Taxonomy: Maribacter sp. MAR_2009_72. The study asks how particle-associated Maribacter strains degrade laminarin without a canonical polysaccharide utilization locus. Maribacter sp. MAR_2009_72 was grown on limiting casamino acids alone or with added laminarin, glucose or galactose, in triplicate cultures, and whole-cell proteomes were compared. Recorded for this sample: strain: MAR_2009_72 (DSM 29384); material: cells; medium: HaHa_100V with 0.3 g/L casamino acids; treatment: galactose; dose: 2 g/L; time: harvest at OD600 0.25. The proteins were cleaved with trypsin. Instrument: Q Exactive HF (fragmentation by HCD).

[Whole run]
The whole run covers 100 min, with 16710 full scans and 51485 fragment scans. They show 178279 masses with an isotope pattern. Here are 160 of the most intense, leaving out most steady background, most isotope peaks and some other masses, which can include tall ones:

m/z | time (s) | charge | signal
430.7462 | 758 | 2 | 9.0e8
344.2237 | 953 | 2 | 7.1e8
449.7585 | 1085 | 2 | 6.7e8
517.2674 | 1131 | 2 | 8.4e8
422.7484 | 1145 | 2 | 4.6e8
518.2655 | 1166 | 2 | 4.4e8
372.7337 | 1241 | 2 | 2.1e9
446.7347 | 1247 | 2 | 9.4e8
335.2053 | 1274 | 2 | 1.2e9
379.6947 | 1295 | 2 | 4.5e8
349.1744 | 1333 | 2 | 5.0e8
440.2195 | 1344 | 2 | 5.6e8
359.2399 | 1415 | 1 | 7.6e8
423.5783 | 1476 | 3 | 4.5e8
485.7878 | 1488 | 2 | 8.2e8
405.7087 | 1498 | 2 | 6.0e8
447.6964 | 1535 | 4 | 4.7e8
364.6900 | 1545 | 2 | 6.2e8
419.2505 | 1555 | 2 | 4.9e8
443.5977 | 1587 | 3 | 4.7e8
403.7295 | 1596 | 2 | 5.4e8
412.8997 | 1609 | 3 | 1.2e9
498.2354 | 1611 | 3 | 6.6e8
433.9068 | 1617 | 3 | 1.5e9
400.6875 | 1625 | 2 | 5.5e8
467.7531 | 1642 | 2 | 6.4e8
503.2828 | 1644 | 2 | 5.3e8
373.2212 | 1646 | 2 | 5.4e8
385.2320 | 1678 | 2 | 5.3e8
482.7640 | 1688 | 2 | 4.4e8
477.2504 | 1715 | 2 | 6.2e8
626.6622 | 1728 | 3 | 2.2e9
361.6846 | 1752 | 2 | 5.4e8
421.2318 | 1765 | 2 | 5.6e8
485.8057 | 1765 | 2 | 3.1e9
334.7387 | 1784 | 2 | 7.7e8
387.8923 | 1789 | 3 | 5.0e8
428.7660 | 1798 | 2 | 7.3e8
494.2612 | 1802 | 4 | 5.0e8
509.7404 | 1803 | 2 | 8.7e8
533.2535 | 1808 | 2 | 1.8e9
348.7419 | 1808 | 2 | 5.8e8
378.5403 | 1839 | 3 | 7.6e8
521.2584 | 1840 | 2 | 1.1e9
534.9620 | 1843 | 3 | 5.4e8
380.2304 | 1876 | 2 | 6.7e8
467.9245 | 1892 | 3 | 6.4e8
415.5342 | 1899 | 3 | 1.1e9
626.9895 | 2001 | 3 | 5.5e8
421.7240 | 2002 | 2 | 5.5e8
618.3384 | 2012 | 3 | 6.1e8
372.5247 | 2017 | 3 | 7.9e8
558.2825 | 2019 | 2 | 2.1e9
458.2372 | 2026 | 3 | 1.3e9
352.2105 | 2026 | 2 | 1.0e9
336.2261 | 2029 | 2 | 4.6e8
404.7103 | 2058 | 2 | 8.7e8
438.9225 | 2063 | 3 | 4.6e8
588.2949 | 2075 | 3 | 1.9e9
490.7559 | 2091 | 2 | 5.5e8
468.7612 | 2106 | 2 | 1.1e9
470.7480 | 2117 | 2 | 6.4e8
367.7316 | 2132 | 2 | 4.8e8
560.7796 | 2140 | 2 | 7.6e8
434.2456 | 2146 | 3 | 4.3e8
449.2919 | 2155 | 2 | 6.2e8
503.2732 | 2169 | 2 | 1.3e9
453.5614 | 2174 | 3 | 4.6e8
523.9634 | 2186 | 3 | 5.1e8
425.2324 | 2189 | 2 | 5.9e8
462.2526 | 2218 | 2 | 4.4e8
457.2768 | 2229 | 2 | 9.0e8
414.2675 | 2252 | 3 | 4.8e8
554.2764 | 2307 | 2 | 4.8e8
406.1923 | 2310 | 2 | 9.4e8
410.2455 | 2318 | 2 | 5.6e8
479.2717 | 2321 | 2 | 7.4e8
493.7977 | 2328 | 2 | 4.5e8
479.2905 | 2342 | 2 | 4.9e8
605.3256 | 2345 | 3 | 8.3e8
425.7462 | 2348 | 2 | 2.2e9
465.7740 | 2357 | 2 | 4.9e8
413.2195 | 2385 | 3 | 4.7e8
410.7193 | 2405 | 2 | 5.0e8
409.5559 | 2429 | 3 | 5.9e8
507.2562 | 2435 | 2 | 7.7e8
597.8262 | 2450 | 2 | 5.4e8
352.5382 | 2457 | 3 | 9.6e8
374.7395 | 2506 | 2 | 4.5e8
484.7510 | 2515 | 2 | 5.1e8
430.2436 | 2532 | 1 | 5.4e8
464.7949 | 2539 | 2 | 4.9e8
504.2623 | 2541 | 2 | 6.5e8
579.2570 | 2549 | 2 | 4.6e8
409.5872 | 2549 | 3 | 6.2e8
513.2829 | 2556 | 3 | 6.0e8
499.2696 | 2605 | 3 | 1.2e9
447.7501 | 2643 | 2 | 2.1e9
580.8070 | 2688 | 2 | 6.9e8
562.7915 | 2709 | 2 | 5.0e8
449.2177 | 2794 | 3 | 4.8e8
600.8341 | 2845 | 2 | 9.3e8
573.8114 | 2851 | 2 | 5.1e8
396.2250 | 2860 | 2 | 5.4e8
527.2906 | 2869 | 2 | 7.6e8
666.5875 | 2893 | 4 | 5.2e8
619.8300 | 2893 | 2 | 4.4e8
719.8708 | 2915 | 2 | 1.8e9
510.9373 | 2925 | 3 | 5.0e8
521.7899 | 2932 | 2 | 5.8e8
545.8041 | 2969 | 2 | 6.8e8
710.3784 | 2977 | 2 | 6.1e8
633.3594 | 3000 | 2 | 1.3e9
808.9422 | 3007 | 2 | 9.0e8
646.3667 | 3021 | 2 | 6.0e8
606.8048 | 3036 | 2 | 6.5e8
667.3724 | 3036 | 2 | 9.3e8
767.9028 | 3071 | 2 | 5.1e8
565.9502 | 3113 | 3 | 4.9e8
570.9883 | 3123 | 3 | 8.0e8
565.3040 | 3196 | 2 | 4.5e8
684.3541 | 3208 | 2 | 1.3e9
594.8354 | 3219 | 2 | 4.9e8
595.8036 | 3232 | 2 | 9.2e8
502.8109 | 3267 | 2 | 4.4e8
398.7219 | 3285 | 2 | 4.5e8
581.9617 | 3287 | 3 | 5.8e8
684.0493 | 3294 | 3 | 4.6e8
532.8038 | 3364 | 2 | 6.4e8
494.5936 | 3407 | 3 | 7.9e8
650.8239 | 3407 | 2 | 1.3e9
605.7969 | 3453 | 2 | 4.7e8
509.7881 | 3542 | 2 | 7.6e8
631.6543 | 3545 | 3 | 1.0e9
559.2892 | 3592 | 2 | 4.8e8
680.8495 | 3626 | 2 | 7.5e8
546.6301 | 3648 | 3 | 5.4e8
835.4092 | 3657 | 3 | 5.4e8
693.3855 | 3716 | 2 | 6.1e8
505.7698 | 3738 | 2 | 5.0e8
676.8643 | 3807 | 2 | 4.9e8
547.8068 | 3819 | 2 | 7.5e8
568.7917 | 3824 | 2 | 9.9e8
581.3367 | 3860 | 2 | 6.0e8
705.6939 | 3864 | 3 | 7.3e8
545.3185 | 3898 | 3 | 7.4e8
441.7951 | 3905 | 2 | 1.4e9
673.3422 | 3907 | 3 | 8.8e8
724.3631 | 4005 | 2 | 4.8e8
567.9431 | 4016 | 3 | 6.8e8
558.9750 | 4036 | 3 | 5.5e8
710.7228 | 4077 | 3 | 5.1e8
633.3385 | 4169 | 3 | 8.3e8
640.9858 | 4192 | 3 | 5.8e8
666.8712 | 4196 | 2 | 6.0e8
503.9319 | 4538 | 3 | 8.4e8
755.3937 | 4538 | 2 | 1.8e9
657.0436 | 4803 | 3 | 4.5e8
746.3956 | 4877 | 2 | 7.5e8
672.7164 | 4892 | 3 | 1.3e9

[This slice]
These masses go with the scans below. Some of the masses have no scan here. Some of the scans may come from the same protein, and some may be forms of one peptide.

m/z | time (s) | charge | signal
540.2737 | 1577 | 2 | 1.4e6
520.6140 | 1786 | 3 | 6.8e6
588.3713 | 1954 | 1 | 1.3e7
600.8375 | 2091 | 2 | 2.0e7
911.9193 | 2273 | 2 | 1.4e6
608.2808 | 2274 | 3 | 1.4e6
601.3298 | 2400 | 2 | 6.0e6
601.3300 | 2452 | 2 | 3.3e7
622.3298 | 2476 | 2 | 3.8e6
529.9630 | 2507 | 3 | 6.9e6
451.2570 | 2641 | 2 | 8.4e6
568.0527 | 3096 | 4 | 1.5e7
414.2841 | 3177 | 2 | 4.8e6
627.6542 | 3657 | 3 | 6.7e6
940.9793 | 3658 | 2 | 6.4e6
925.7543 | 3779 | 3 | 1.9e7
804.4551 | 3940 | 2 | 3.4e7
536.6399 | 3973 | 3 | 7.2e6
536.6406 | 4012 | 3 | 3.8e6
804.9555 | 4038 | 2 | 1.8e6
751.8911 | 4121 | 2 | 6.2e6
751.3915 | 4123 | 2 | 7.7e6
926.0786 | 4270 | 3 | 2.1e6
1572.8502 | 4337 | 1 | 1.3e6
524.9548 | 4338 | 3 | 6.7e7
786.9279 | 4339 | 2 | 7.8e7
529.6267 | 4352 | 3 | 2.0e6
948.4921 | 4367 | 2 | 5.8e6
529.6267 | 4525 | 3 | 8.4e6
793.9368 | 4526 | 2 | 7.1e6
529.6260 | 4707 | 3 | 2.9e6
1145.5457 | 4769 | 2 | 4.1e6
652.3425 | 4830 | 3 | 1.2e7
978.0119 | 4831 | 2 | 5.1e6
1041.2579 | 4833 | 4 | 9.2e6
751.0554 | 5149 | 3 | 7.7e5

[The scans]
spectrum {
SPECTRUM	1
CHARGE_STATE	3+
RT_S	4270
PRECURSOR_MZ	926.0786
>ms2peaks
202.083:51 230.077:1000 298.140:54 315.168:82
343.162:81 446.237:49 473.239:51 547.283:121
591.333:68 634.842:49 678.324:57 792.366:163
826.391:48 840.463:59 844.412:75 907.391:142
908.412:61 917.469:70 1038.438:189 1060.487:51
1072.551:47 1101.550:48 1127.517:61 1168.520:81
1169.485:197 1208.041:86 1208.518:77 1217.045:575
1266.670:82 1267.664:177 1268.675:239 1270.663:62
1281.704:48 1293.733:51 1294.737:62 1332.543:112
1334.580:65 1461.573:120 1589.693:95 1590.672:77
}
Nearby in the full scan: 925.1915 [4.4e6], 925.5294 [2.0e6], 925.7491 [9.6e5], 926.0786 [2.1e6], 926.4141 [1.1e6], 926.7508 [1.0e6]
Sequence: NN(deam)LPSETSQTLKEYMMDNMTAAER as its M+1 isotope
ID confidence: about even
Could also be: N(deam)NLPSETSQTLKEYMMDNMTAAER as its M+1 isotope (about even)
Peak annotations, taking the likeliest candidate: 202.083 [a2], 230.077 [b2], 315.168 [a3], 343.162 [b3], 446.237 [y4], 547.283 [y5], 678.324 [y6], 792.366 [y7], 907.391 [y8], 1038.438 [y9], 1060.487 [y18^2], 1168.520 [y20^2], 1169.485 [y10], 1208.041 [y21-H2O^2], 1208.518 [y21-NH3^2], 1217.045 [y21^2], 1332.543 [y11], 1461.573 [y12], 1589.693 [y13]

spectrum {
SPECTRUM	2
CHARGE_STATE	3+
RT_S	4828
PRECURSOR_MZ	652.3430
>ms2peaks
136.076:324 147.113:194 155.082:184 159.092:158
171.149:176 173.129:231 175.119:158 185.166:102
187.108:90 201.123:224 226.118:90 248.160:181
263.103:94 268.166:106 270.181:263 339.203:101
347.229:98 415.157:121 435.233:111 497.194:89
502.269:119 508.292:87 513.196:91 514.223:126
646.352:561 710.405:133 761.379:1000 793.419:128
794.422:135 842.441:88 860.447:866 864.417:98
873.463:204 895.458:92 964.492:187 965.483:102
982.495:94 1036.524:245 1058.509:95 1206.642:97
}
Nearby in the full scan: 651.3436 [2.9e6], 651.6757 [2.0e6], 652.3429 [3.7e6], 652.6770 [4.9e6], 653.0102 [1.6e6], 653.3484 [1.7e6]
Sequence: VGLLSYFDSIVDGNQVTK
ID confidence: almost certain
Could also be: none
Peak annotations: 136.076 [immonium Y], 147.113 [y1], 173.129 [LS-CO internal], 201.123 [LS internal], 248.160 [y2], 263.103 [FD internal], 270.181 [b3], 347.229 [y3], 415.157 [DGNQ internal], 513.196 [SYFD internal], 646.352 [y6], 761.379 [y7], 842.441 [y8-H2O], 860.447 [y8], 895.458 [b8], 982.495 [b9]

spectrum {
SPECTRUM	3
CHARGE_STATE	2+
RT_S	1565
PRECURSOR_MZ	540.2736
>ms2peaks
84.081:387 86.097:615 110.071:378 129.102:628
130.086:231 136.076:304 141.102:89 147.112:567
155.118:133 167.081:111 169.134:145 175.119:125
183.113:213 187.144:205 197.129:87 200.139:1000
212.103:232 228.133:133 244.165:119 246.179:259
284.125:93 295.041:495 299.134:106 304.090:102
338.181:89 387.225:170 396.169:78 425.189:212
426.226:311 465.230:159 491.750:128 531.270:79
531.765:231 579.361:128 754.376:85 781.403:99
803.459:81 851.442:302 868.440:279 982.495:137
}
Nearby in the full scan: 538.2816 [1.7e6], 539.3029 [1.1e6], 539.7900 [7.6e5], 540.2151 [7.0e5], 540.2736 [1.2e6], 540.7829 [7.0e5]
Sequence: PNSSDKLYR
ID confidence: highly likely
Could also be: none
Peak annotations: 84.081 [immonium K-NH3], 86.097 [immonium L/I], 136.076 [immonium Y], 175.119 [y1], 212.103 [b2], 299.134 [b3], 338.181 [y2], 491.750 [y8^2], 531.270 [precursor-H2O^2], 531.765 [precursor-NH3^2], 579.361 [y4], 982.495 [y8]

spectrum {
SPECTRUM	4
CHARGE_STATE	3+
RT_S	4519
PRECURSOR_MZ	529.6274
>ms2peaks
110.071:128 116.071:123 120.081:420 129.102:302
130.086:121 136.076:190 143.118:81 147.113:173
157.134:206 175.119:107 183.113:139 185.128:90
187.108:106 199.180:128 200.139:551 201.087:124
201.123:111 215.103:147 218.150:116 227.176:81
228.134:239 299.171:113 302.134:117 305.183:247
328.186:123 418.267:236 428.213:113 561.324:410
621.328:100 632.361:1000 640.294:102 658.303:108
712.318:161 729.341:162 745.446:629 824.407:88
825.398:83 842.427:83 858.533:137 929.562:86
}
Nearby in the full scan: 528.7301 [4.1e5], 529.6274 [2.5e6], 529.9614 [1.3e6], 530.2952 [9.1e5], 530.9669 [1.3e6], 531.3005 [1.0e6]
Sequence: NLAETEALLAE(me)LSAK
ID confidence: highly likely
Could also be: none
Peak annotations: 129.102 [y1-H2O], 130.086 [y1-NH3], 147.113 [y1], 157.134 [LA-CO internal], 185.128 [LA internal], 187.108 [AE(me)-CO internal], 199.180 [LL-CO internal], 200.139 [a2], 201.087 [AE internal], 201.123 [y2-NH3], 215.103 [AE(me) internal], 218.150 [y2], 227.176 [LL internal], 228.134 [b2], 299.171 [b3], 302.134 [AET internal], 305.183 [y3], 328.186 [LAE(me) internal], 418.267 [y4], 428.213 [b4], 561.324 [y5], 632.361 [y6], 640.294 [b6-H2O], 658.303 [b6], 712.318 [b7-NH3], 729.341 [b7], 745.446 [y7], 824.407 [b8-H2O], 825.398 [b8-NH3], 842.427 [b8], 858.533 [y8], 929.562 [y9]

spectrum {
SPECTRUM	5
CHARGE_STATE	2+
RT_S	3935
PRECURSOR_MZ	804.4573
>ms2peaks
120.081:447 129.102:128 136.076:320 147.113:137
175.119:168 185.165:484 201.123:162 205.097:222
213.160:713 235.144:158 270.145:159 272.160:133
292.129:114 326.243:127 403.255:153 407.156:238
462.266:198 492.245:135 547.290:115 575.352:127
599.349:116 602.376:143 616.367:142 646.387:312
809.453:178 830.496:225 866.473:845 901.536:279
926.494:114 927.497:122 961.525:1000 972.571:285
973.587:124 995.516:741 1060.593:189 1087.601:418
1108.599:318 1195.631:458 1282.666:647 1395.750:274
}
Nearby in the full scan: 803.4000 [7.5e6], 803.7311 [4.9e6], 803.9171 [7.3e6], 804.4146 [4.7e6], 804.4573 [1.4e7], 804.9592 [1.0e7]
Sequence: VLLSSLEGYAITSVR
ID confidence: almost certain
Could also be: none
Peak annotations: 136.076 [immonium Y], 175.119 [y1], 185.165 [a2], 201.123 [LS internal], 213.160 [b2], 292.129 [GYA internal], 326.243 [b3], 462.266 [y4], 575.352 [y5], 646.387 [y6], 809.453 [y7], 866.473 [y8], 995.516 [y9], 1108.599 [y10], 1195.631 [y11], 1282.666 [y12], 1395.750 [y13]

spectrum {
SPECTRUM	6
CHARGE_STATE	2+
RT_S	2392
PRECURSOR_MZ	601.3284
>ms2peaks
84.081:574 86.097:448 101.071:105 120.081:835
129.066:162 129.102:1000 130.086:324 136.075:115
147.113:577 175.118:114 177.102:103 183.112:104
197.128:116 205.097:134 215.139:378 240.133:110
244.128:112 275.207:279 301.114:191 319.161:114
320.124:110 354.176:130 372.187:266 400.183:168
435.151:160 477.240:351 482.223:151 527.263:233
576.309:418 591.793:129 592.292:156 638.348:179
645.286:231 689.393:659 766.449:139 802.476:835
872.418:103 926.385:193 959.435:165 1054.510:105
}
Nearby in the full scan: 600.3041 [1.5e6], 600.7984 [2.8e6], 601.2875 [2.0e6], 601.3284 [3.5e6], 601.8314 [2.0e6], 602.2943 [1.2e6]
Sequence: GAN(deam)GVILVSTNR
ID confidence: almost certain
Could also be: none
Peak annotations: 86.097 [immonium L/I], 101.071 [a2], 129.066 [b2], 175.118 [y1], 301.114 [b4], 372.187 [a5], 400.183 [b5], 477.240 [y4], 576.309 [y5], 689.393 [y6], 802.476 [y7]

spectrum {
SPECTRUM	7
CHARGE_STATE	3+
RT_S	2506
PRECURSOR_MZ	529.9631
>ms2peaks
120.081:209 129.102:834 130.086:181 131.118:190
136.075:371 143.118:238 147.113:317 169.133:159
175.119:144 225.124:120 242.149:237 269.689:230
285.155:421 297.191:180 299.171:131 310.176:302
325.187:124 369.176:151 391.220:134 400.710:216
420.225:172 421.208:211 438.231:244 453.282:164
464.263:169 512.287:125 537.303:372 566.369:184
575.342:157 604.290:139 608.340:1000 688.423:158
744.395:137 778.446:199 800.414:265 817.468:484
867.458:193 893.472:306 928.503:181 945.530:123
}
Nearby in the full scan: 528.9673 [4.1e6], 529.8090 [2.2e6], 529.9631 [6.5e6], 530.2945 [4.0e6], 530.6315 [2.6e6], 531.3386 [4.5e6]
Sequence: LKGPGIEN(deam)GIAVQYK
ID confidence: almost certain
Could also be: none
Peak annotations: 129.102 [y1-H2O], 130.086 [y1-NH3], 136.075 [immonium Y], 147.113 [y1], 242.149 [GIA internal], 299.171 [AVQ internal], 310.176 [y2], 325.187 [GPGI internal], 420.225 [y3-H2O], 421.208 [y3-NH3], 438.231 [y3], 453.282 [b5], 537.303 [y4], 566.369 [b6], 608.340 [y5], 778.446 [y7], 867.458 [b9], 893.472 [y8]

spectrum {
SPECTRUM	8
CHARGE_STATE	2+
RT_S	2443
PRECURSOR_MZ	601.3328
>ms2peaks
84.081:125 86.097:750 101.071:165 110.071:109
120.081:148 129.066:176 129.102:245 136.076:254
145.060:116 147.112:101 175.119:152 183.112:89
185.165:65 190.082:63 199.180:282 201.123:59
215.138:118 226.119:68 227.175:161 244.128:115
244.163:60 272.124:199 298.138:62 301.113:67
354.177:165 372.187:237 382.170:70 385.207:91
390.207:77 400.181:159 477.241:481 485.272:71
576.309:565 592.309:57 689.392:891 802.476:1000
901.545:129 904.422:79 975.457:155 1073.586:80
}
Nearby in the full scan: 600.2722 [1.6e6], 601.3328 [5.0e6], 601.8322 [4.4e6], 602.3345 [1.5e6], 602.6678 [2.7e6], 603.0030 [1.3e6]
The same precursor as scan 6. Recurring here: scan 6's b2, b4, b5, y1, y4, y5, y6 and y7.
Sequence: GAN(deam)GVILVSTNR
ID confidence: almost certain
Could also be: none
Peak annotations: 86.097 [immonium L/I], 101.071 [a2], 129.066 [b2], 175.119 [y1], 199.180 [IL-CO internal], 227.175 [IL internal], 272.124 [N(deam)GV internal], 301.113 [b4], 372.187 [a5], 382.170 [b5-H2O], 385.207 [N(deam)GVI internal], 390.207 [y3], 400.181 [b5], 477.241 [y4], 576.309 [y5], 689.392 [y6], 802.476 [y7], 901.545 [y8], 1073.586 [y10]

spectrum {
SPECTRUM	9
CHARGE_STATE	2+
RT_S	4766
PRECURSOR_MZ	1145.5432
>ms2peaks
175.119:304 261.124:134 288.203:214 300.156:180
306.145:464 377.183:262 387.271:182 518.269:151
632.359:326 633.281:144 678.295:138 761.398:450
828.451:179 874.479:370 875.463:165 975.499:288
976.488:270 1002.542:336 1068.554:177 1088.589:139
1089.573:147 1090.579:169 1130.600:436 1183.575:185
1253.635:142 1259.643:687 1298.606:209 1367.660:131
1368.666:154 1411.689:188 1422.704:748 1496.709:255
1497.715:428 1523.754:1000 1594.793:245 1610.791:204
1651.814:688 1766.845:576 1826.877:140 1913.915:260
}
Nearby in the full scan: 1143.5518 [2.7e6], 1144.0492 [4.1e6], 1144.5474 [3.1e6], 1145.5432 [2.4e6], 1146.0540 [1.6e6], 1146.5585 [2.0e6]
Sequence: TGFAFDGATYEQQIENMVLR
ID confidence: almost certain
Could also be: none
Peak annotations: 175.119 [y1], 288.203 [y2], 306.145 [b3], 377.183 [b4], 387.271 [y3], 632.359 [y5], 678.295 [b7-H2O], 761.398 [y6], 874.479 [y7], 1002.542 [y8], 1130.600 [y9], 1259.643 [y10], 1422.704 [y11], 1523.754 [y12], 1594.793 [y13], 1651.814 [y14], 1766.845 [y15], 1913.915 [y16]

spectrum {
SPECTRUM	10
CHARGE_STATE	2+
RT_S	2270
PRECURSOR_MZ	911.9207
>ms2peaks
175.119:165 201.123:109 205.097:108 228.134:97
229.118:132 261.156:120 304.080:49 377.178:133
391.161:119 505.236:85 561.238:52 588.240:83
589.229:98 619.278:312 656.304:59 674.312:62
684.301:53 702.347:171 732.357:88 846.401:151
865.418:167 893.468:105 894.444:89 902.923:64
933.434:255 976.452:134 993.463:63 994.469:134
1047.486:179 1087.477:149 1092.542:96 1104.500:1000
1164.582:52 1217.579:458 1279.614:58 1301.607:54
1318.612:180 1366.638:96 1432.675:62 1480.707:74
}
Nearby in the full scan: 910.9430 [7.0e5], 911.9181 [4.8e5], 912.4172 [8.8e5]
Sequence: FGAN(deam)NTLGNSNINQSDR
ID confidence: highly likely
Could also be: none
Peak annotations: 175.119 [y1], 205.097 [b2], 228.134 [NI internal], 377.178 [y3], 391.161 [b4], 505.236 [y4], 588.240 [b6-H2O], 589.229 [b6-NH3], 619.278 [y5], 732.357 [y6], 846.401 [y7], 933.434 [y8], 1047.486 [y9], 1087.477 [y10-NH3], 1104.500 [y10], 1217.579 [y11], 1301.607 [y12-NH3], 1318.612 [b13], 1432.675 [y13]

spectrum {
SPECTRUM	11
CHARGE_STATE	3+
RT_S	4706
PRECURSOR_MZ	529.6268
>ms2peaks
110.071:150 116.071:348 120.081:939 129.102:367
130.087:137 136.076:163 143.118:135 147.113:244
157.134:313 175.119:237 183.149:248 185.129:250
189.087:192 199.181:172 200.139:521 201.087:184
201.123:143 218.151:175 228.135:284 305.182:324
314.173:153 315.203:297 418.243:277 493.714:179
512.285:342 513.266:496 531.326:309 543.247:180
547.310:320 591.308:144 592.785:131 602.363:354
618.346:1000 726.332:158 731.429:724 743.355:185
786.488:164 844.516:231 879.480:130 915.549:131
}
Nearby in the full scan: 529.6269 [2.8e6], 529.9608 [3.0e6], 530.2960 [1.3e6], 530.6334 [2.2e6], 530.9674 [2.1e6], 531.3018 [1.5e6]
Sequence: NLAETE(me)ALLAELSAK
ID confidence: about even
Could also be: NLAE(me)TEALLAELSAK (about even)
These differ only in where the modification sits.
Peak annotations, taking the likeliest candidate: 129.102 [y1-H2O], 130.087 [y1-NH3], 147.113 [y1], 157.134 [LA-CO internal], 185.129 [LA internal], 200.139 [a2], 201.087 [AE internal], 201.123 [y2-NH3], 218.151 [y2], 228.135 [b2], 305.182 [y3], 314.173 [LAE internal], 547.310 [y5], 618.346 [y6], 726.332 [b7-NH3], 731.429 [y7], 743.355 [b7], 844.516 [y8], 915.549 [y9]

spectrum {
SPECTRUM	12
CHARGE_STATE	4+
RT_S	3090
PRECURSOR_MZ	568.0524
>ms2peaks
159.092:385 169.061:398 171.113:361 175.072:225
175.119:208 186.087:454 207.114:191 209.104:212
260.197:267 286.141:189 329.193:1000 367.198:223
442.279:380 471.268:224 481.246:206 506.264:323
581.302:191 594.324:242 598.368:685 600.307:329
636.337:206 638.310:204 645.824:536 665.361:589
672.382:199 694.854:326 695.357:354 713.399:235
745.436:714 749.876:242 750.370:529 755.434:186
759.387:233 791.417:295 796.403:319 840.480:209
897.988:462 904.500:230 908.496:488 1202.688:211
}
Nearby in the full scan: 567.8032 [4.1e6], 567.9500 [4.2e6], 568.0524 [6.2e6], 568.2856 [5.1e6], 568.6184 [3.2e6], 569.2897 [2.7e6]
Sequence: GISSEN(deam)GIAHVLNSSLNKGEIK as its M+1 isotope
ID confidence: more likely than not
Could also be: none
Peak annotations: 171.113 [b2], 260.197 [y2], 581.302 [b12-H2O^2], 638.310 [b13-H2O^2], 755.434 [y14^2], 840.480 [y16^2], 897.988 [y17^2], 1202.688 [y11]

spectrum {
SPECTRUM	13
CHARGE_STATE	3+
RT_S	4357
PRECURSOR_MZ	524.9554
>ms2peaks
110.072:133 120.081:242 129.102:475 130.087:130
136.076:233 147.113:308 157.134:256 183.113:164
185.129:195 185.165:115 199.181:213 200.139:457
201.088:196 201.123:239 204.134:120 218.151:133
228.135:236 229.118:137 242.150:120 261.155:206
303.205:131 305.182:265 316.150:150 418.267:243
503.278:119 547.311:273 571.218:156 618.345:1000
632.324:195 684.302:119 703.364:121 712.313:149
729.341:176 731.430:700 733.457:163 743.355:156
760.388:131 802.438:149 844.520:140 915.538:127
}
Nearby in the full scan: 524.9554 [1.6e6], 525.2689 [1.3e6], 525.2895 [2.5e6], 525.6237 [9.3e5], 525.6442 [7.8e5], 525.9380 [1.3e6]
Against scan 4, the neutral mass is about 14.02 Da lighter. Recurring here: scan 4's b2, b7, y1, y2, y3 and y4. Shifted by that mass: scan 4's y5 to 547.311, y6 to 618.345, y7 to 731.430, y8 to 844.520.
Sequence: NLAETEALLAELSAK
ID confidence: almost certain
Could also be: none
Peak annotations: 129.102 [y1-H2O], 130.087 [y1-NH3], 147.113 [y1], 157.134 [LA-CO internal], 185.129 [LA internal], 200.139 [a2], 201.088 [AE internal], 201.123 [y2-NH3], 218.151 [y2], 228.135 [b2], 305.182 [y3], 418.267 [y4], 547.311 [y5], 618.345 [y6], 712.313 [b7-NH3], 729.341 [b7], 731.430 [y7], 844.520 [y8]

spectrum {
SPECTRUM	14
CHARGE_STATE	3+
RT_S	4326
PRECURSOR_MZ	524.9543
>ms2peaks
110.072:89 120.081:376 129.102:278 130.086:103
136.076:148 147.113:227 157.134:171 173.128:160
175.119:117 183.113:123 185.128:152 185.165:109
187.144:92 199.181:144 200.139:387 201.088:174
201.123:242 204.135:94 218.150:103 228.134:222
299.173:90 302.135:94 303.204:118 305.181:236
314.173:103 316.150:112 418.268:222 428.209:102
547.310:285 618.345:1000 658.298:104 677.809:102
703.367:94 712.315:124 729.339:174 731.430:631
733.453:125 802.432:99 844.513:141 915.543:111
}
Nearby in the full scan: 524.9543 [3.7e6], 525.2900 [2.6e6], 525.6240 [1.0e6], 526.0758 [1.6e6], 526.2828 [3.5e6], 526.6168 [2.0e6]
Same precursor as scan 13. The peaks in common include scan 13's y1, y2, y3, y4, y5, y6, y7 and y8.
Sequence: NLAETEALLAELSAK
ID confidence: almost certain
Could also be: none
Peak annotations: 129.102 [y1-H2O], 130.086 [y1-NH3], 147.113 [y1], 157.134 [LA-CO internal], 185.128 [LA internal], 200.139 [a2], 201.088 [AE internal], 201.123 [y2-NH3], 218.150 [y2], 228.134 [b2], 299.173 [b3], 302.135 [AET internal], 305.181 [y3], 314.173 [LAE internal], 418.268 [y4], 428.209 [b4], 547.310 [y5], 618.345 [y6], 658.298 [b6], 712.315 [b7-NH3], 729.339 [b7], 731.430 [y7], 844.513 [y8], 915.543 [y9]

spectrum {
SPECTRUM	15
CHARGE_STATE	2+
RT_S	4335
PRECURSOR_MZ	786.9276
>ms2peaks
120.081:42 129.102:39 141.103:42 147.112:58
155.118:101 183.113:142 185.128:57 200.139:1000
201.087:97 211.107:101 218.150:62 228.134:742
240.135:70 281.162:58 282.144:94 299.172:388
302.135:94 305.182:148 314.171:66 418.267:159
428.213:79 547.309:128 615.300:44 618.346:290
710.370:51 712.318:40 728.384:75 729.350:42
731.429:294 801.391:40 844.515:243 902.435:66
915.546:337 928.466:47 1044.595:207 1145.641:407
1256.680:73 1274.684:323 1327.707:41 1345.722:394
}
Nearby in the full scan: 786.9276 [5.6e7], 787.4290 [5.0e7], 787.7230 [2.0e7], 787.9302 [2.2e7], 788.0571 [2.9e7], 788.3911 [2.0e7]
Same neutral mass as scan 14, in a different charge state and at about the same time. Shared peaks include that scan's y2, y3, y4, y5, y6, y7, y8 and y9.
Sequence: NLAETEALLAELSAK
ID confidence: almost certain
Could also be: none
Peak annotations: 129.102 [y1-H2O], 147.112 [y1], 185.128 [LA internal], 200.139 [a2], 201.087 [AE internal], 211.107 [b2-NH3], 218.150 [y2], 228.134 [b2], 281.162 [b3-H2O], 282.144 [b3-NH3], 299.172 [b3], 302.135 [AET internal], 305.182 [y3], 314.171 [LAE internal], 418.267 [y4], 428.213 [b4], 547.309 [y5], 618.346 [y6], 712.318 [b7-NH3], 731.429 [y7], 844.515 [y8], 915.546 [y9], 1044.595 [y10], 1145.641 [y11], 1256.680 [y12-H2O], 1274.684 [y12], 1327.707 [y13-H2O], 1345.722 [y13]

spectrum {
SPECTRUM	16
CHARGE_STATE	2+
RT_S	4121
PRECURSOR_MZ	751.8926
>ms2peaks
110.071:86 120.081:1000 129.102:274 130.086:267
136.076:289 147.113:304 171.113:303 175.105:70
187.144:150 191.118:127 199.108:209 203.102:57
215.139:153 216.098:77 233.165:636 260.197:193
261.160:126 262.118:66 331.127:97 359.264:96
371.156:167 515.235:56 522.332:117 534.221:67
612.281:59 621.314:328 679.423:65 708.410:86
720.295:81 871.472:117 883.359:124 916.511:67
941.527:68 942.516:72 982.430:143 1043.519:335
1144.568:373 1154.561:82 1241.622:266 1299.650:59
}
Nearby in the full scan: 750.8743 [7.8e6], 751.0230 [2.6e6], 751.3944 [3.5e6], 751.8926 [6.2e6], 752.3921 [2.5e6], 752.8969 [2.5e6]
Sequence: FLPTGDYWYVIK as its M+1 isotope
ID confidence: almost certain
Could also be: none
Peak annotations: 120.081 [immonium F], 129.102 [y1-H2O], 130.086 [y1-NH3], 136.076 [immonium Y], 147.113 [y1], 171.113 [PT-CO internal], 199.108 [PT internal], 233.165 [a2], 260.197 [y2], 261.160 [b2], 359.264 [y3], 371.156 [PTGD internal], 522.332 [y4], 534.221 [PTGDY internal], 612.281 [YWYV internal], 621.314 [y10^2], 708.410 [y5], 720.295 [PTGDYW internal], 871.472 [y6], 1043.519 [y8], 1144.568 [y9], 1241.622 [y10]

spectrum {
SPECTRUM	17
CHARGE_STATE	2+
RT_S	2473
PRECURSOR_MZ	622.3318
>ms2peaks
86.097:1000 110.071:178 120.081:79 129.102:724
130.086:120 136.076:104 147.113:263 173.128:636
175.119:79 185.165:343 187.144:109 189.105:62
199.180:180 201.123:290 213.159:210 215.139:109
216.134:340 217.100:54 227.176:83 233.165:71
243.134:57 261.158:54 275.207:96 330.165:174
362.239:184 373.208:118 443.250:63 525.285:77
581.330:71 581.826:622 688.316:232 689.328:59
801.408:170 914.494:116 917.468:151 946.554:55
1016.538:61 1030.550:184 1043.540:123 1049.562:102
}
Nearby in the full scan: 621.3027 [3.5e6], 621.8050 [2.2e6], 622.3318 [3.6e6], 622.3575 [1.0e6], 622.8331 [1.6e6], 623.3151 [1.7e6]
Sequence: SIELLSNNPEK
ID confidence: almost certain
Could also be: none
Peak annotations: 86.097 [immonium L/I], 129.102 [y1-H2O], 130.086 [y1-NH3], 147.113 [y1], 173.128 [a2], 199.180 [LL-CO internal], 201.123 [b2], 215.139 [IE-CO internal], 227.176 [LL internal], 243.134 [IE internal], 330.165 [b3], 373.208 [y3], 443.250 [b4], 801.408 [y7], 914.494 [y8], 1043.540 [y9]

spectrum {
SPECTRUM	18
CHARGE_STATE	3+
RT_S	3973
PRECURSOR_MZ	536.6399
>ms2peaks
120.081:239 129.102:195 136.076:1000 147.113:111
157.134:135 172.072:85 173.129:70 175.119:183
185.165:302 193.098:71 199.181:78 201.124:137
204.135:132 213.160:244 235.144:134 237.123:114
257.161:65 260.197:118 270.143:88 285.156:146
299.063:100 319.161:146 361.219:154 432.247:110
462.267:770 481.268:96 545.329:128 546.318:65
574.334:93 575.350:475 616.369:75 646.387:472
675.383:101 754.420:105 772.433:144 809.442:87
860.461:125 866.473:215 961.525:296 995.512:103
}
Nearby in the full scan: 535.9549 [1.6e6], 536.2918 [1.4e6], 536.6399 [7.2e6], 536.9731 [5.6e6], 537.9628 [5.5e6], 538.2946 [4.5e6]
The same neutral mass as scan 5, in a different charge state. Shared peaks include scan 5's b2, y1, y4, y5, y6, y8 and y9.
Sequence: VLLSSLEGYAITSVR
ID confidence: almost certain
Could also be: none
Peak annotations: 136.076 [immonium Y], 173.129 [LS-CO internal], 175.119 [y1], 185.165 [a2], 201.124 [LS internal], 213.160 [b2], 257.161 [y2-NH3], 361.219 [y3], 462.267 [y4], 575.350 [y5], 646.387 [y6], 866.473 [y8], 995.512 [y9]

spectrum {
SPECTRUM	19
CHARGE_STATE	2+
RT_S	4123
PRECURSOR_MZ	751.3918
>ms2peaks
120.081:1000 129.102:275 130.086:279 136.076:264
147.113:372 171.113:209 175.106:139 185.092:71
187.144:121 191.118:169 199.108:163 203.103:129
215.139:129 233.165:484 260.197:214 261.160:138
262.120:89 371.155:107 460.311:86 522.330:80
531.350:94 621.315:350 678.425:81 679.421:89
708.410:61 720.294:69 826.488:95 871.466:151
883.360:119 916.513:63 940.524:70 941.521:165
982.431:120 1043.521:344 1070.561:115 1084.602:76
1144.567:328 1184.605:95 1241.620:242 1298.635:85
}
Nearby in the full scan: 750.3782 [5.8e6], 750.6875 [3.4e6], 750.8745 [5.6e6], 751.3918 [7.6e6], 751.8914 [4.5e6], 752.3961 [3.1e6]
Sequence: FLPTGDYWYVIK
ID confidence: almost certain
Could also be: none
Peak annotations: 120.081 [immonium F], 129.102 [y1-H2O], 130.086 [y1-NH3], 136.076 [immonium Y], 147.113 [y1], 171.113 [PT-CO internal], 199.108 [PT internal], 233.165 [a2], 260.197 [y2], 261.160 [b2], 371.155 [PTGD internal], 522.330 [y4], 621.315 [y10^2], 708.410 [y5], 871.466 [y6], 1043.521 [y8], 1144.567 [y9], 1241.620 [y10]

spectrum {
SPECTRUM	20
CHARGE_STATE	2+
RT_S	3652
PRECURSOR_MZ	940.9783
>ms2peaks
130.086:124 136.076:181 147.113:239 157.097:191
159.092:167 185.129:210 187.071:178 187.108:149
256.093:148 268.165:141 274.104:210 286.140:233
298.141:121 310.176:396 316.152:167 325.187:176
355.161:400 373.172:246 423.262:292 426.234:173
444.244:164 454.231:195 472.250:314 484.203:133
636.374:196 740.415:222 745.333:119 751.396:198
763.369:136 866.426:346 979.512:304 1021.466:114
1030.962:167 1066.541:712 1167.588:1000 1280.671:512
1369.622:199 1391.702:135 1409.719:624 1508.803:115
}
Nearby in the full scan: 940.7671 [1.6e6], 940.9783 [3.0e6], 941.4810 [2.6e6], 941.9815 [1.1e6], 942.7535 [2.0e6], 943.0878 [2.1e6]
Sequence: VGESVELTSLDDNVIYK
ID confidence: almost certain
Could also be: none
Peak annotations: 130.086 [y1-NH3], 136.076 [immonium Y], 147.113 [y1], 157.097 [b2], 187.071 [GE internal], 187.108 [SV internal], 256.093 [GES-H2O internal], 274.104 [GES internal], 286.140 [b3], 298.141 [ESV-H2O internal], 310.176 [y2], 316.152 [ESV internal], 355.161 [b4-H2O], 373.172 [b4], 423.262 [y3], 454.231 [b5-H2O], 636.374 [y5], 751.396 [y6], 866.426 [y7], 979.512 [y8], 1066.541 [y9], 1167.588 [y10], 1280.671 [y11], 1391.702 [y12-H2O], 1409.719 [y12], 1508.803 [y13]

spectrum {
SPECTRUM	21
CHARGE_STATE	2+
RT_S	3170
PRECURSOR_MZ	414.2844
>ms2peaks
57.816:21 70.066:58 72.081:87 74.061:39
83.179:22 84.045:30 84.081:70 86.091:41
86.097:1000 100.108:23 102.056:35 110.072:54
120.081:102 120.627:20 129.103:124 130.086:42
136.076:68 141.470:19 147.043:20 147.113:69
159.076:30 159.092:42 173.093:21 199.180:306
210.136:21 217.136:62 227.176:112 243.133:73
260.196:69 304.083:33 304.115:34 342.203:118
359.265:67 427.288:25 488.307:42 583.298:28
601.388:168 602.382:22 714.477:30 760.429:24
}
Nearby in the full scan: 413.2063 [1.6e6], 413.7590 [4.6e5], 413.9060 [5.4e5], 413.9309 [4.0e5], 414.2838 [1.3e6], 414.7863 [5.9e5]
Sequence: LLLEVLK
ID confidence: highly likely
Could also be: LLLEVIK (less likely)
The I/L forms fit the peaks equally well.
Peak annotations, taking the likeliest candidate: 72.081 [immonium V], 84.045 [immonium E-H2O], 84.081 [immonium K-NH3], 86.097 [immonium L/I], 102.056 [immonium E], 129.103 [y1-H2O], 130.086 [y1-NH3], 147.113 [y1], 199.180 [a2], 227.176 [b2], 243.133 [LE internal], 260.196 [y2], 342.203 [LEV internal], 359.265 [y3], 488.307 [y4], 601.388 [y5], 714.477 [y6]

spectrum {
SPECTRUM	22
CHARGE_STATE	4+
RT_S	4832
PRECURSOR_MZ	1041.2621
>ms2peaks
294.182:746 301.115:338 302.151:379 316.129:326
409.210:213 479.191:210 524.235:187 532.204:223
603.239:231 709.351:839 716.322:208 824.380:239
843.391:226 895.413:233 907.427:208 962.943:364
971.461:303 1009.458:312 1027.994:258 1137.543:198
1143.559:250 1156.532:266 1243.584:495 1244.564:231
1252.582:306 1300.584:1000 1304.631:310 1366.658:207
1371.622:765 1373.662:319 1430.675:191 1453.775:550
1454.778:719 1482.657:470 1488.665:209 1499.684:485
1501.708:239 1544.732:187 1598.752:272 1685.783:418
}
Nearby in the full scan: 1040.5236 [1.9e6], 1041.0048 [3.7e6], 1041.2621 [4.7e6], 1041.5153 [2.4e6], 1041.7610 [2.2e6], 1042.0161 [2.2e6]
Sequence: FTAN(deam)NALIQVIDKEVDDAFIQQSVQAGSFNADGKDDFK as its M+2 isotope
ID confidence: about even
Could also be: FTANN(deam)ALIQVIDKEVDDAFIQQSVQAGSFNADGKDDFK as its M+2 isotope (about even)
Peak annotations, taking the likeliest candidate: 294.182 [y2], 301.115 [AN(deam)N internal], 302.151 [b3-H2O], 409.210 [y3], 524.235 [y4], 532.204 [b5-NH3], 603.239 [b6-NH3], 709.351 [y6], 716.322 [b7-NH3], 824.380 [y7], 843.391 [y16^2], 895.413 [y8], 907.427 [y17^2], 962.943 [y18-NH3^2], 971.461 [y18^2], 1009.458 [y9], 1027.994 [y19^2], 1156.532 [y10], 1300.584 [y12], 1304.631 [y36^3], 1371.622 [y13], 1482.657 [y14-NH3], 1499.684 [y14], 1598.752 [y15], 1685.783 [y16]

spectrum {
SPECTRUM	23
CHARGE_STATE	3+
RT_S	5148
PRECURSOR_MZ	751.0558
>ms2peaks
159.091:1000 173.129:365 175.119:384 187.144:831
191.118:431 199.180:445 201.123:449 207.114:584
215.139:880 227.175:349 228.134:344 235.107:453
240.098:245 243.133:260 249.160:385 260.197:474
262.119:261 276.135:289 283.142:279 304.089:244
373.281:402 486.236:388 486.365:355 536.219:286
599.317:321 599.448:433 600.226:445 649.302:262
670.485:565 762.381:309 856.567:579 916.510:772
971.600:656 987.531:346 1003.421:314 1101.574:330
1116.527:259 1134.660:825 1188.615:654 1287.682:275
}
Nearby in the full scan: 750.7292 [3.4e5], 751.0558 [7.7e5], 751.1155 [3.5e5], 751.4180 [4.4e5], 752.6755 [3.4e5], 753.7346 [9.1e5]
Sequence: YASDYFQQLYDWAIILIK as its M+1 isotope
ID confidence: almost certain
Could also be: none
Peak annotations: 159.091 [immonium W], 187.144 [y3^2], 199.180 [II-CO internal], 207.114 [a2], 227.175 [II internal], 235.107 [b2], 260.197 [y2], 276.135 [FQ internal], 373.281 [y3], 486.236 [DWAI internal], 486.365 [y4], 599.448 [y5], 600.226 [b5], 670.485 [y6], 856.567 [y7], 971.600 [y8], 1003.421 [b8], 1134.660 [y9]

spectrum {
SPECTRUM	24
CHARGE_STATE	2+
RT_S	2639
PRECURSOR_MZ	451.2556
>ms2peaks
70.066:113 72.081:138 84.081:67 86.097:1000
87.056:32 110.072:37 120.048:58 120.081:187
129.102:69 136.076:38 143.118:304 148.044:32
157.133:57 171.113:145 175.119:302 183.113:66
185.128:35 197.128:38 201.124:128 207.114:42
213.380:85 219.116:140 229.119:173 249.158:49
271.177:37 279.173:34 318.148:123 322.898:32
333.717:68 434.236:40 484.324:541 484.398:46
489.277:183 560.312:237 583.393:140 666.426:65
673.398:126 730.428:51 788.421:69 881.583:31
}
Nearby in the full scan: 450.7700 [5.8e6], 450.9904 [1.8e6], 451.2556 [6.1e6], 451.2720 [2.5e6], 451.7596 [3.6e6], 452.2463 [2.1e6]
Sequence: LDLANSLR
ID confidence: highly likely
Could also be: none
Peak annotations: 86.097 [immonium L/I], 87.056 [immonium N], 157.133 [LA-CO internal], 175.119 [y1], 185.128 [LA internal], 201.124 [a2], 229.119 [b2], 271.177 [y2-NH3], 489.277 [y4], 560.312 [y5], 673.398 [y6], 788.421 [y7]
Likely interfering peptide: GLM(ox)VPVIR (2+), giving 171.113 [b2], 318.148 [b3], 484.324 [y4], 583.393 [y5], 730.428 [y6]

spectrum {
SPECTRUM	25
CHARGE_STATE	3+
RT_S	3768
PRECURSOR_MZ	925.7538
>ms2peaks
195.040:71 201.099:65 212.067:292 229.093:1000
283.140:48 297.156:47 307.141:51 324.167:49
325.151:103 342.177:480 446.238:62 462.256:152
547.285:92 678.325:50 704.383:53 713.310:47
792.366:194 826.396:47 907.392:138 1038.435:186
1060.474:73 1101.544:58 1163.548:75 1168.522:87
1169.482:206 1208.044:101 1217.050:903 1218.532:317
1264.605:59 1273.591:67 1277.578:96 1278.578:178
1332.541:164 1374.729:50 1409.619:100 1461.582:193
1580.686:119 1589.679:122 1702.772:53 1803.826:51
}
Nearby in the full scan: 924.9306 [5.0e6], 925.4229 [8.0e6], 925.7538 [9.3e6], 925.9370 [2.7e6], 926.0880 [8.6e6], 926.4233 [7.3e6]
Sequence: NNLPSETSQTLKEYMMDNMTAAER as its M+1 isotope
ID confidence: almost certain
Could also be: none
Peak annotations: 201.099 [a2], 212.067 [b2-NH3], 229.093 [b2], 324.167 [b3-H2O], 325.151 [b3-NH3], 342.177 [b3], 446.238 [y4], 547.285 [y5], 678.325 [y6], 792.366 [y7], 907.392 [y8], 1038.435 [y9], 1060.474 [y18^2], 1168.522 [y20^2], 1169.482 [y10], 1208.044 [y21-H2O^2], 1217.050 [y21^2], 1273.591 [y22^2], 1332.541 [y11], 1461.582 [y12], 1589.679 [y13], 1702.772 [y14], 1803.826 [y15]

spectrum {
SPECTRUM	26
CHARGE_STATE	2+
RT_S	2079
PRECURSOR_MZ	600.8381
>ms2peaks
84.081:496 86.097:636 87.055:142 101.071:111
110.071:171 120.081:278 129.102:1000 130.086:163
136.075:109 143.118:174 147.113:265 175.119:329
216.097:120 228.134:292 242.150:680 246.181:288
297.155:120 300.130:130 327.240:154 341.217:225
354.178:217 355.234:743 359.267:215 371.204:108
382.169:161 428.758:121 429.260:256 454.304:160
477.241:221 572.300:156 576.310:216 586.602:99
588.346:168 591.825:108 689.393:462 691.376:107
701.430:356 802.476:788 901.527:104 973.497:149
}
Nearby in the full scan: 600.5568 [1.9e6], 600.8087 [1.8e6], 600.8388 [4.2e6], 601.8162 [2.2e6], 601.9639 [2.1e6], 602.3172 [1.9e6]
Relative to scan 6, this peptide measures about 0.98 Da lighter. The peaks in common include scan 6's y1, y4, y5, y6 and y7. Moved by the same mass: scan 6's b4 to 300.130.
Sequence: GANGVILVSTNR
ID confidence: almost certain
Could also be: none
Peak annotations: 86.097 [immonium L/I], 87.055 [immonium N], 101.071 [a2], 175.119 [y1], 300.130 [b4], 382.169 [b5-NH3], 477.241 [y4], 576.310 [y5], 689.393 [y6], 802.476 [y7]

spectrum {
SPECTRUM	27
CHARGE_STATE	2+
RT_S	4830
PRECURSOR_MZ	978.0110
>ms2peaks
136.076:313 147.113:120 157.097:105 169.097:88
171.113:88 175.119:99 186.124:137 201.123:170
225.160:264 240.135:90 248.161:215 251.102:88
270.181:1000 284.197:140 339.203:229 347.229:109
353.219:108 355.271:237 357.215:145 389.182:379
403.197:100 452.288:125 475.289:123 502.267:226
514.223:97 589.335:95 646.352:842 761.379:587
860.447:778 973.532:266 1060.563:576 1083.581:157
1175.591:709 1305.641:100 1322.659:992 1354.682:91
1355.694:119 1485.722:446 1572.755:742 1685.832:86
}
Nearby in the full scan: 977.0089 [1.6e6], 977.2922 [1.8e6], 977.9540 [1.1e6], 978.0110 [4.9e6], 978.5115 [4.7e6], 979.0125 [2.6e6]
The same neutral mass as scan 2, in a different charge state and at about the same time. The peaks in common include scan 2's b3, y1, y2, y3, y6, y7 and y8.
Sequence: VGLLSYFDSIVDGNQVTK
ID confidence: almost certain
Could also be: none
Peak annotations: 136.076 [immonium Y], 147.113 [y1], 157.097 [b2], 171.113 [GL internal], 201.123 [LS internal], 248.161 [y2], 251.102 [SY internal], 270.181 [b3], 284.197 [GLL internal], 347.229 [y3], 452.288 [b5-H2O], 475.289 [y4], 589.335 [y5], 646.352 [y6], 761.379 [y7], 860.447 [y8], 973.532 [y9], 1060.563 [y10], 1175.591 [y11], 1305.641 [y12-NH3], 1322.659 [y12], 1485.722 [y13], 1572.755 [y14], 1685.832 [y15]

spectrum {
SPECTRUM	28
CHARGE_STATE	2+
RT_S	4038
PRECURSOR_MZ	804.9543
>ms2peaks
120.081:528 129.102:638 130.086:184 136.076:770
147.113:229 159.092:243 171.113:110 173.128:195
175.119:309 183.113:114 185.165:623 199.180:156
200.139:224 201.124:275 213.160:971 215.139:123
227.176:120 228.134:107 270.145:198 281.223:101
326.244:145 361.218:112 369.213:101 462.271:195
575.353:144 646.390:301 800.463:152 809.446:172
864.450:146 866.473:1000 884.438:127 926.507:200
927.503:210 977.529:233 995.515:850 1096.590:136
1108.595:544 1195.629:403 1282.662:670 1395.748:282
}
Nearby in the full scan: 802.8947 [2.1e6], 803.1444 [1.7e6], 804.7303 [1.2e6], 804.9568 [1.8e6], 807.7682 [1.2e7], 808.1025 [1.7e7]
Sequence: VLLSSLEGYAITSVR as its M+1 isotope
ID confidence: almost certain
Could also be: none
Peak annotations: 136.076 [immonium Y], 173.128 [LS-CO internal], 175.119 [y1], 183.113 [LS-H2O internal], 185.165 [a2], 199.180 [LL-CO internal], 201.124 [LS internal], 213.160 [b2], 215.139 [IT internal], 227.176 [LL internal], 326.244 [b3], 361.218 [y3], 462.271 [y4], 575.353 [y5], 646.390 [y6], 809.446 [y7], 866.473 [y8], 995.515 [y9], 1108.595 [y10], 1195.629 [y11], 1282.662 [y12], 1395.748 [y13]

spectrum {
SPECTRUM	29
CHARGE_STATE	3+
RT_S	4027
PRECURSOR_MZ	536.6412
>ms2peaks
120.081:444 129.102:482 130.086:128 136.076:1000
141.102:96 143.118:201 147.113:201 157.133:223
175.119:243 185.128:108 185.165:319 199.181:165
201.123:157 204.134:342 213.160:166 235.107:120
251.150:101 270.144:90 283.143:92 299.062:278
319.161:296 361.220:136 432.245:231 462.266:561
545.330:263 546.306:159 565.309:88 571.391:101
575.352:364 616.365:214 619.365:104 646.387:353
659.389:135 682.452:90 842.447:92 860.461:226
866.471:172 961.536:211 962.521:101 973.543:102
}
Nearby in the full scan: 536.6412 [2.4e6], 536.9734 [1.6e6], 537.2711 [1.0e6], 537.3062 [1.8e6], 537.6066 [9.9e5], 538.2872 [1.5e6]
The same neutral mass as scan 5, in a different charge state, but 2 min later. The peaks in common include scan 5's b2, y1, y4, y5, y6 and y8.
Sequence: VLLSSLEGYAITSVR
ID confidence: highly likely
Could also be: none
Peak annotations: 136.076 [immonium Y], 175.119 [y1], 185.165 [a2], 213.160 [b2], 361.220 [y3], 462.266 [y4], 575.352 [y5], 646.387 [y6], 866.471 [y8], 962.521 [b9]

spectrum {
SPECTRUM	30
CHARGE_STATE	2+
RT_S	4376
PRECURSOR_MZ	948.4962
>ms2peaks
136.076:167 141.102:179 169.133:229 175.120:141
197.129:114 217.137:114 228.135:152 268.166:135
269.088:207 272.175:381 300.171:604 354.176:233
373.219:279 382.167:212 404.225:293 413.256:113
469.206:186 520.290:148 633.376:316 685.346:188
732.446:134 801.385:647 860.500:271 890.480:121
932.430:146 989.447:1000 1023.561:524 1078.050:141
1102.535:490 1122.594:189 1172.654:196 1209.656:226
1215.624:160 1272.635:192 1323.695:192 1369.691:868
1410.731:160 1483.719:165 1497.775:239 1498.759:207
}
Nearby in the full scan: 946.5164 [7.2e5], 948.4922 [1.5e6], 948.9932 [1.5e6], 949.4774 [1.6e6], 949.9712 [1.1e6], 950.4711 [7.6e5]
Sequence: unassigned

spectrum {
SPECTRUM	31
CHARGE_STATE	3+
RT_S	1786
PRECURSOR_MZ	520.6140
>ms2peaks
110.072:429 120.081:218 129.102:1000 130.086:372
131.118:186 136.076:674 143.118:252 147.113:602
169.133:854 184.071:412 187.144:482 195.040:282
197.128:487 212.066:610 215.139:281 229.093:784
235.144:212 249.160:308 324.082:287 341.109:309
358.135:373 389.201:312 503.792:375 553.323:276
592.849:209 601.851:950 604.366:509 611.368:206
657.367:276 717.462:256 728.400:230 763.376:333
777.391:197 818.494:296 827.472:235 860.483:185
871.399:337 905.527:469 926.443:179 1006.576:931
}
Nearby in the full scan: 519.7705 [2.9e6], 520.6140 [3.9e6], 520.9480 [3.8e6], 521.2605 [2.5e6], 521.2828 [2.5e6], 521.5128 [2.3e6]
Sequence: NNEPVTSTITKVEK
ID confidence: almost certain
Could also be: none
Peak annotations: 129.102 [y1-H2O], 130.086 [y1-NH3], 147.113 [y1], 169.133 [PV-CO internal], 187.144 [TI-CO internal], 197.128 [PV internal], 212.066 [b2-NH3], 215.139 [TI internal], 229.093 [b2], 341.109 [b3-NH3], 358.135 [b3], 389.201 [VTST internal], 503.792 [y9^2], 553.323 [y10^2], 592.849 [y11-H2O^2], 601.851 [y11^2], 604.366 [y5], 657.367 [y12-H2O^2], 818.494 [y7], 905.527 [y8], 1006.576 [y9]

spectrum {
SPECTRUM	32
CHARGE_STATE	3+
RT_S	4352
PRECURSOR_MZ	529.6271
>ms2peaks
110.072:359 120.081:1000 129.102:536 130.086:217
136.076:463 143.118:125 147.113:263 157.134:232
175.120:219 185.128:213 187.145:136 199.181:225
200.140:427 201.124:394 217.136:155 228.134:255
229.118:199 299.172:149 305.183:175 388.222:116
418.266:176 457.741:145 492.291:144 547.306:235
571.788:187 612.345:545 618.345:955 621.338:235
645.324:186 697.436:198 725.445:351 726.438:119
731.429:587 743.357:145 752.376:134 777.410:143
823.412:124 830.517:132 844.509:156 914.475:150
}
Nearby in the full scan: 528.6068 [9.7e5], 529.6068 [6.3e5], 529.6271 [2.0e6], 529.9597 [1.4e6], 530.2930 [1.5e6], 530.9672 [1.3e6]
Sequence: NLAE(me)TEALLAELSAK
ID confidence: about even
Could also be: NLAETE(me)ALLAELSAK (about even)
These differ only in where the modification sits.
Peak annotations, taking the likeliest candidate: 129.102 [y1-H2O], 130.086 [y1-NH3], 147.113 [y1], 200.140 [a2], 201.124 [y2-NH3], 228.134 [b2], 299.172 [b3], 305.183 [y3], 418.266 [y4], 547.306 [y5], 618.345 [y6], 731.429 [y7], 743.357 [b7], 844.509 [y8]

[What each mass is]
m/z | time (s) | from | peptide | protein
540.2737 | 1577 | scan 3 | PNSSDKLYR | -
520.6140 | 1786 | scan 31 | NNEPVTSTITKVEK | -
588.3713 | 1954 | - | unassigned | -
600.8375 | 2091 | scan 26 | GANGVILVSTNR | -
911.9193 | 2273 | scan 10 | FGAN(deam)NTLGNSNINQSDR | -
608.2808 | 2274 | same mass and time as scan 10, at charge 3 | FGAN(deam)NTLGNSNINQSDR | -
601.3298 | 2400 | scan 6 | GAN(deam)GVILVSTNR | -
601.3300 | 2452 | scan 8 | GAN(deam)GVILVSTNR | -
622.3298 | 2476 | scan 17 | SIELLSNNPEK | -
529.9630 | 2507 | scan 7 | LKGPGIEN(deam)GIAVQYK | -
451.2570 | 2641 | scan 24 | LDLANSLR | Dipeptidase D (A0ABY0UJH2)
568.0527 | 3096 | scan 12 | GISSEN(deam)GIAHVLNSSLNKGEIK as its M+1 isotope (uncertain) | -
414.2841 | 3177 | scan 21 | LLLEVLK | Dipeptidase D (A0ABY0UJH2)
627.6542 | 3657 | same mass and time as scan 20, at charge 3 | VGESVELTSLDDNVIYK | -
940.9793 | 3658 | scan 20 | VGESVELTSLDDNVIYK | -
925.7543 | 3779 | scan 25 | NNLPSETSQTLKEYMMDNMTAAER as its M+1 isotope | -
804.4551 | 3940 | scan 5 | VLLSSLEGYAITSVR | -
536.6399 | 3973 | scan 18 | VLLSSLEGYAITSVR | -
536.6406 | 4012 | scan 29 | VLLSSLEGYAITSVR | -
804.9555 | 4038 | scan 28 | VLLSSLEGYAITSVR as its M+1 isotope | -
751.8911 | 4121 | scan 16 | FLPTGDYWYVIK as its M+1 isotope | -
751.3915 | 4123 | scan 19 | FLPTGDYWYVIK | -
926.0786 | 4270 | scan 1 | NN(deam)LPSETSQTLKEYMMDNMTAAER as its M+1 isotope (uncertain) | -
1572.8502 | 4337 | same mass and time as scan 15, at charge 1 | NLAETEALLAELSAK | -
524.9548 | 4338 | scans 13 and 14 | NLAETEALLAELSAK | -
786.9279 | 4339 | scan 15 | NLAETEALLAELSAK | -
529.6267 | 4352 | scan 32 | NLAE(me)TEALLAELSAK (site uncertain) | -
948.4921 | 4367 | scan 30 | unassigned | -
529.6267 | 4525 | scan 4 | NLAETEALLAE(me)LSAK | -
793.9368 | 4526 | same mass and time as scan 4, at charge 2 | NLAETEALLAE(me)LSAK | -
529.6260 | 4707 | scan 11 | NLAETE(me)ALLAELSAK (site uncertain) | -
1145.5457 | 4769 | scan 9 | TGFAFDGATYEQQIENMVLR | -
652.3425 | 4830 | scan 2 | VGLLSYFDSIVDGNQVTK | -
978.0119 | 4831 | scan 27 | VGLLSYFDSIVDGNQVTK | -
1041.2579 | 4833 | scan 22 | FTAN(deam)NALIQVIDKEVDDAFIQQSVQAGSFNADGKDDFK as its M+2 isotope (uncertain) | -
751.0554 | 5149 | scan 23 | YASDYFQQLYDWAIILIK as its M+1 isotope | -

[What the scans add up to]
- Scans 21 and 24: 2 peptides of Dipeptidase D (SAMN05192545_2033, A0ABY0UJH2, Maribacter dokdonensis). These scans cover residues 384-391 and 485-491 of its 494 residues.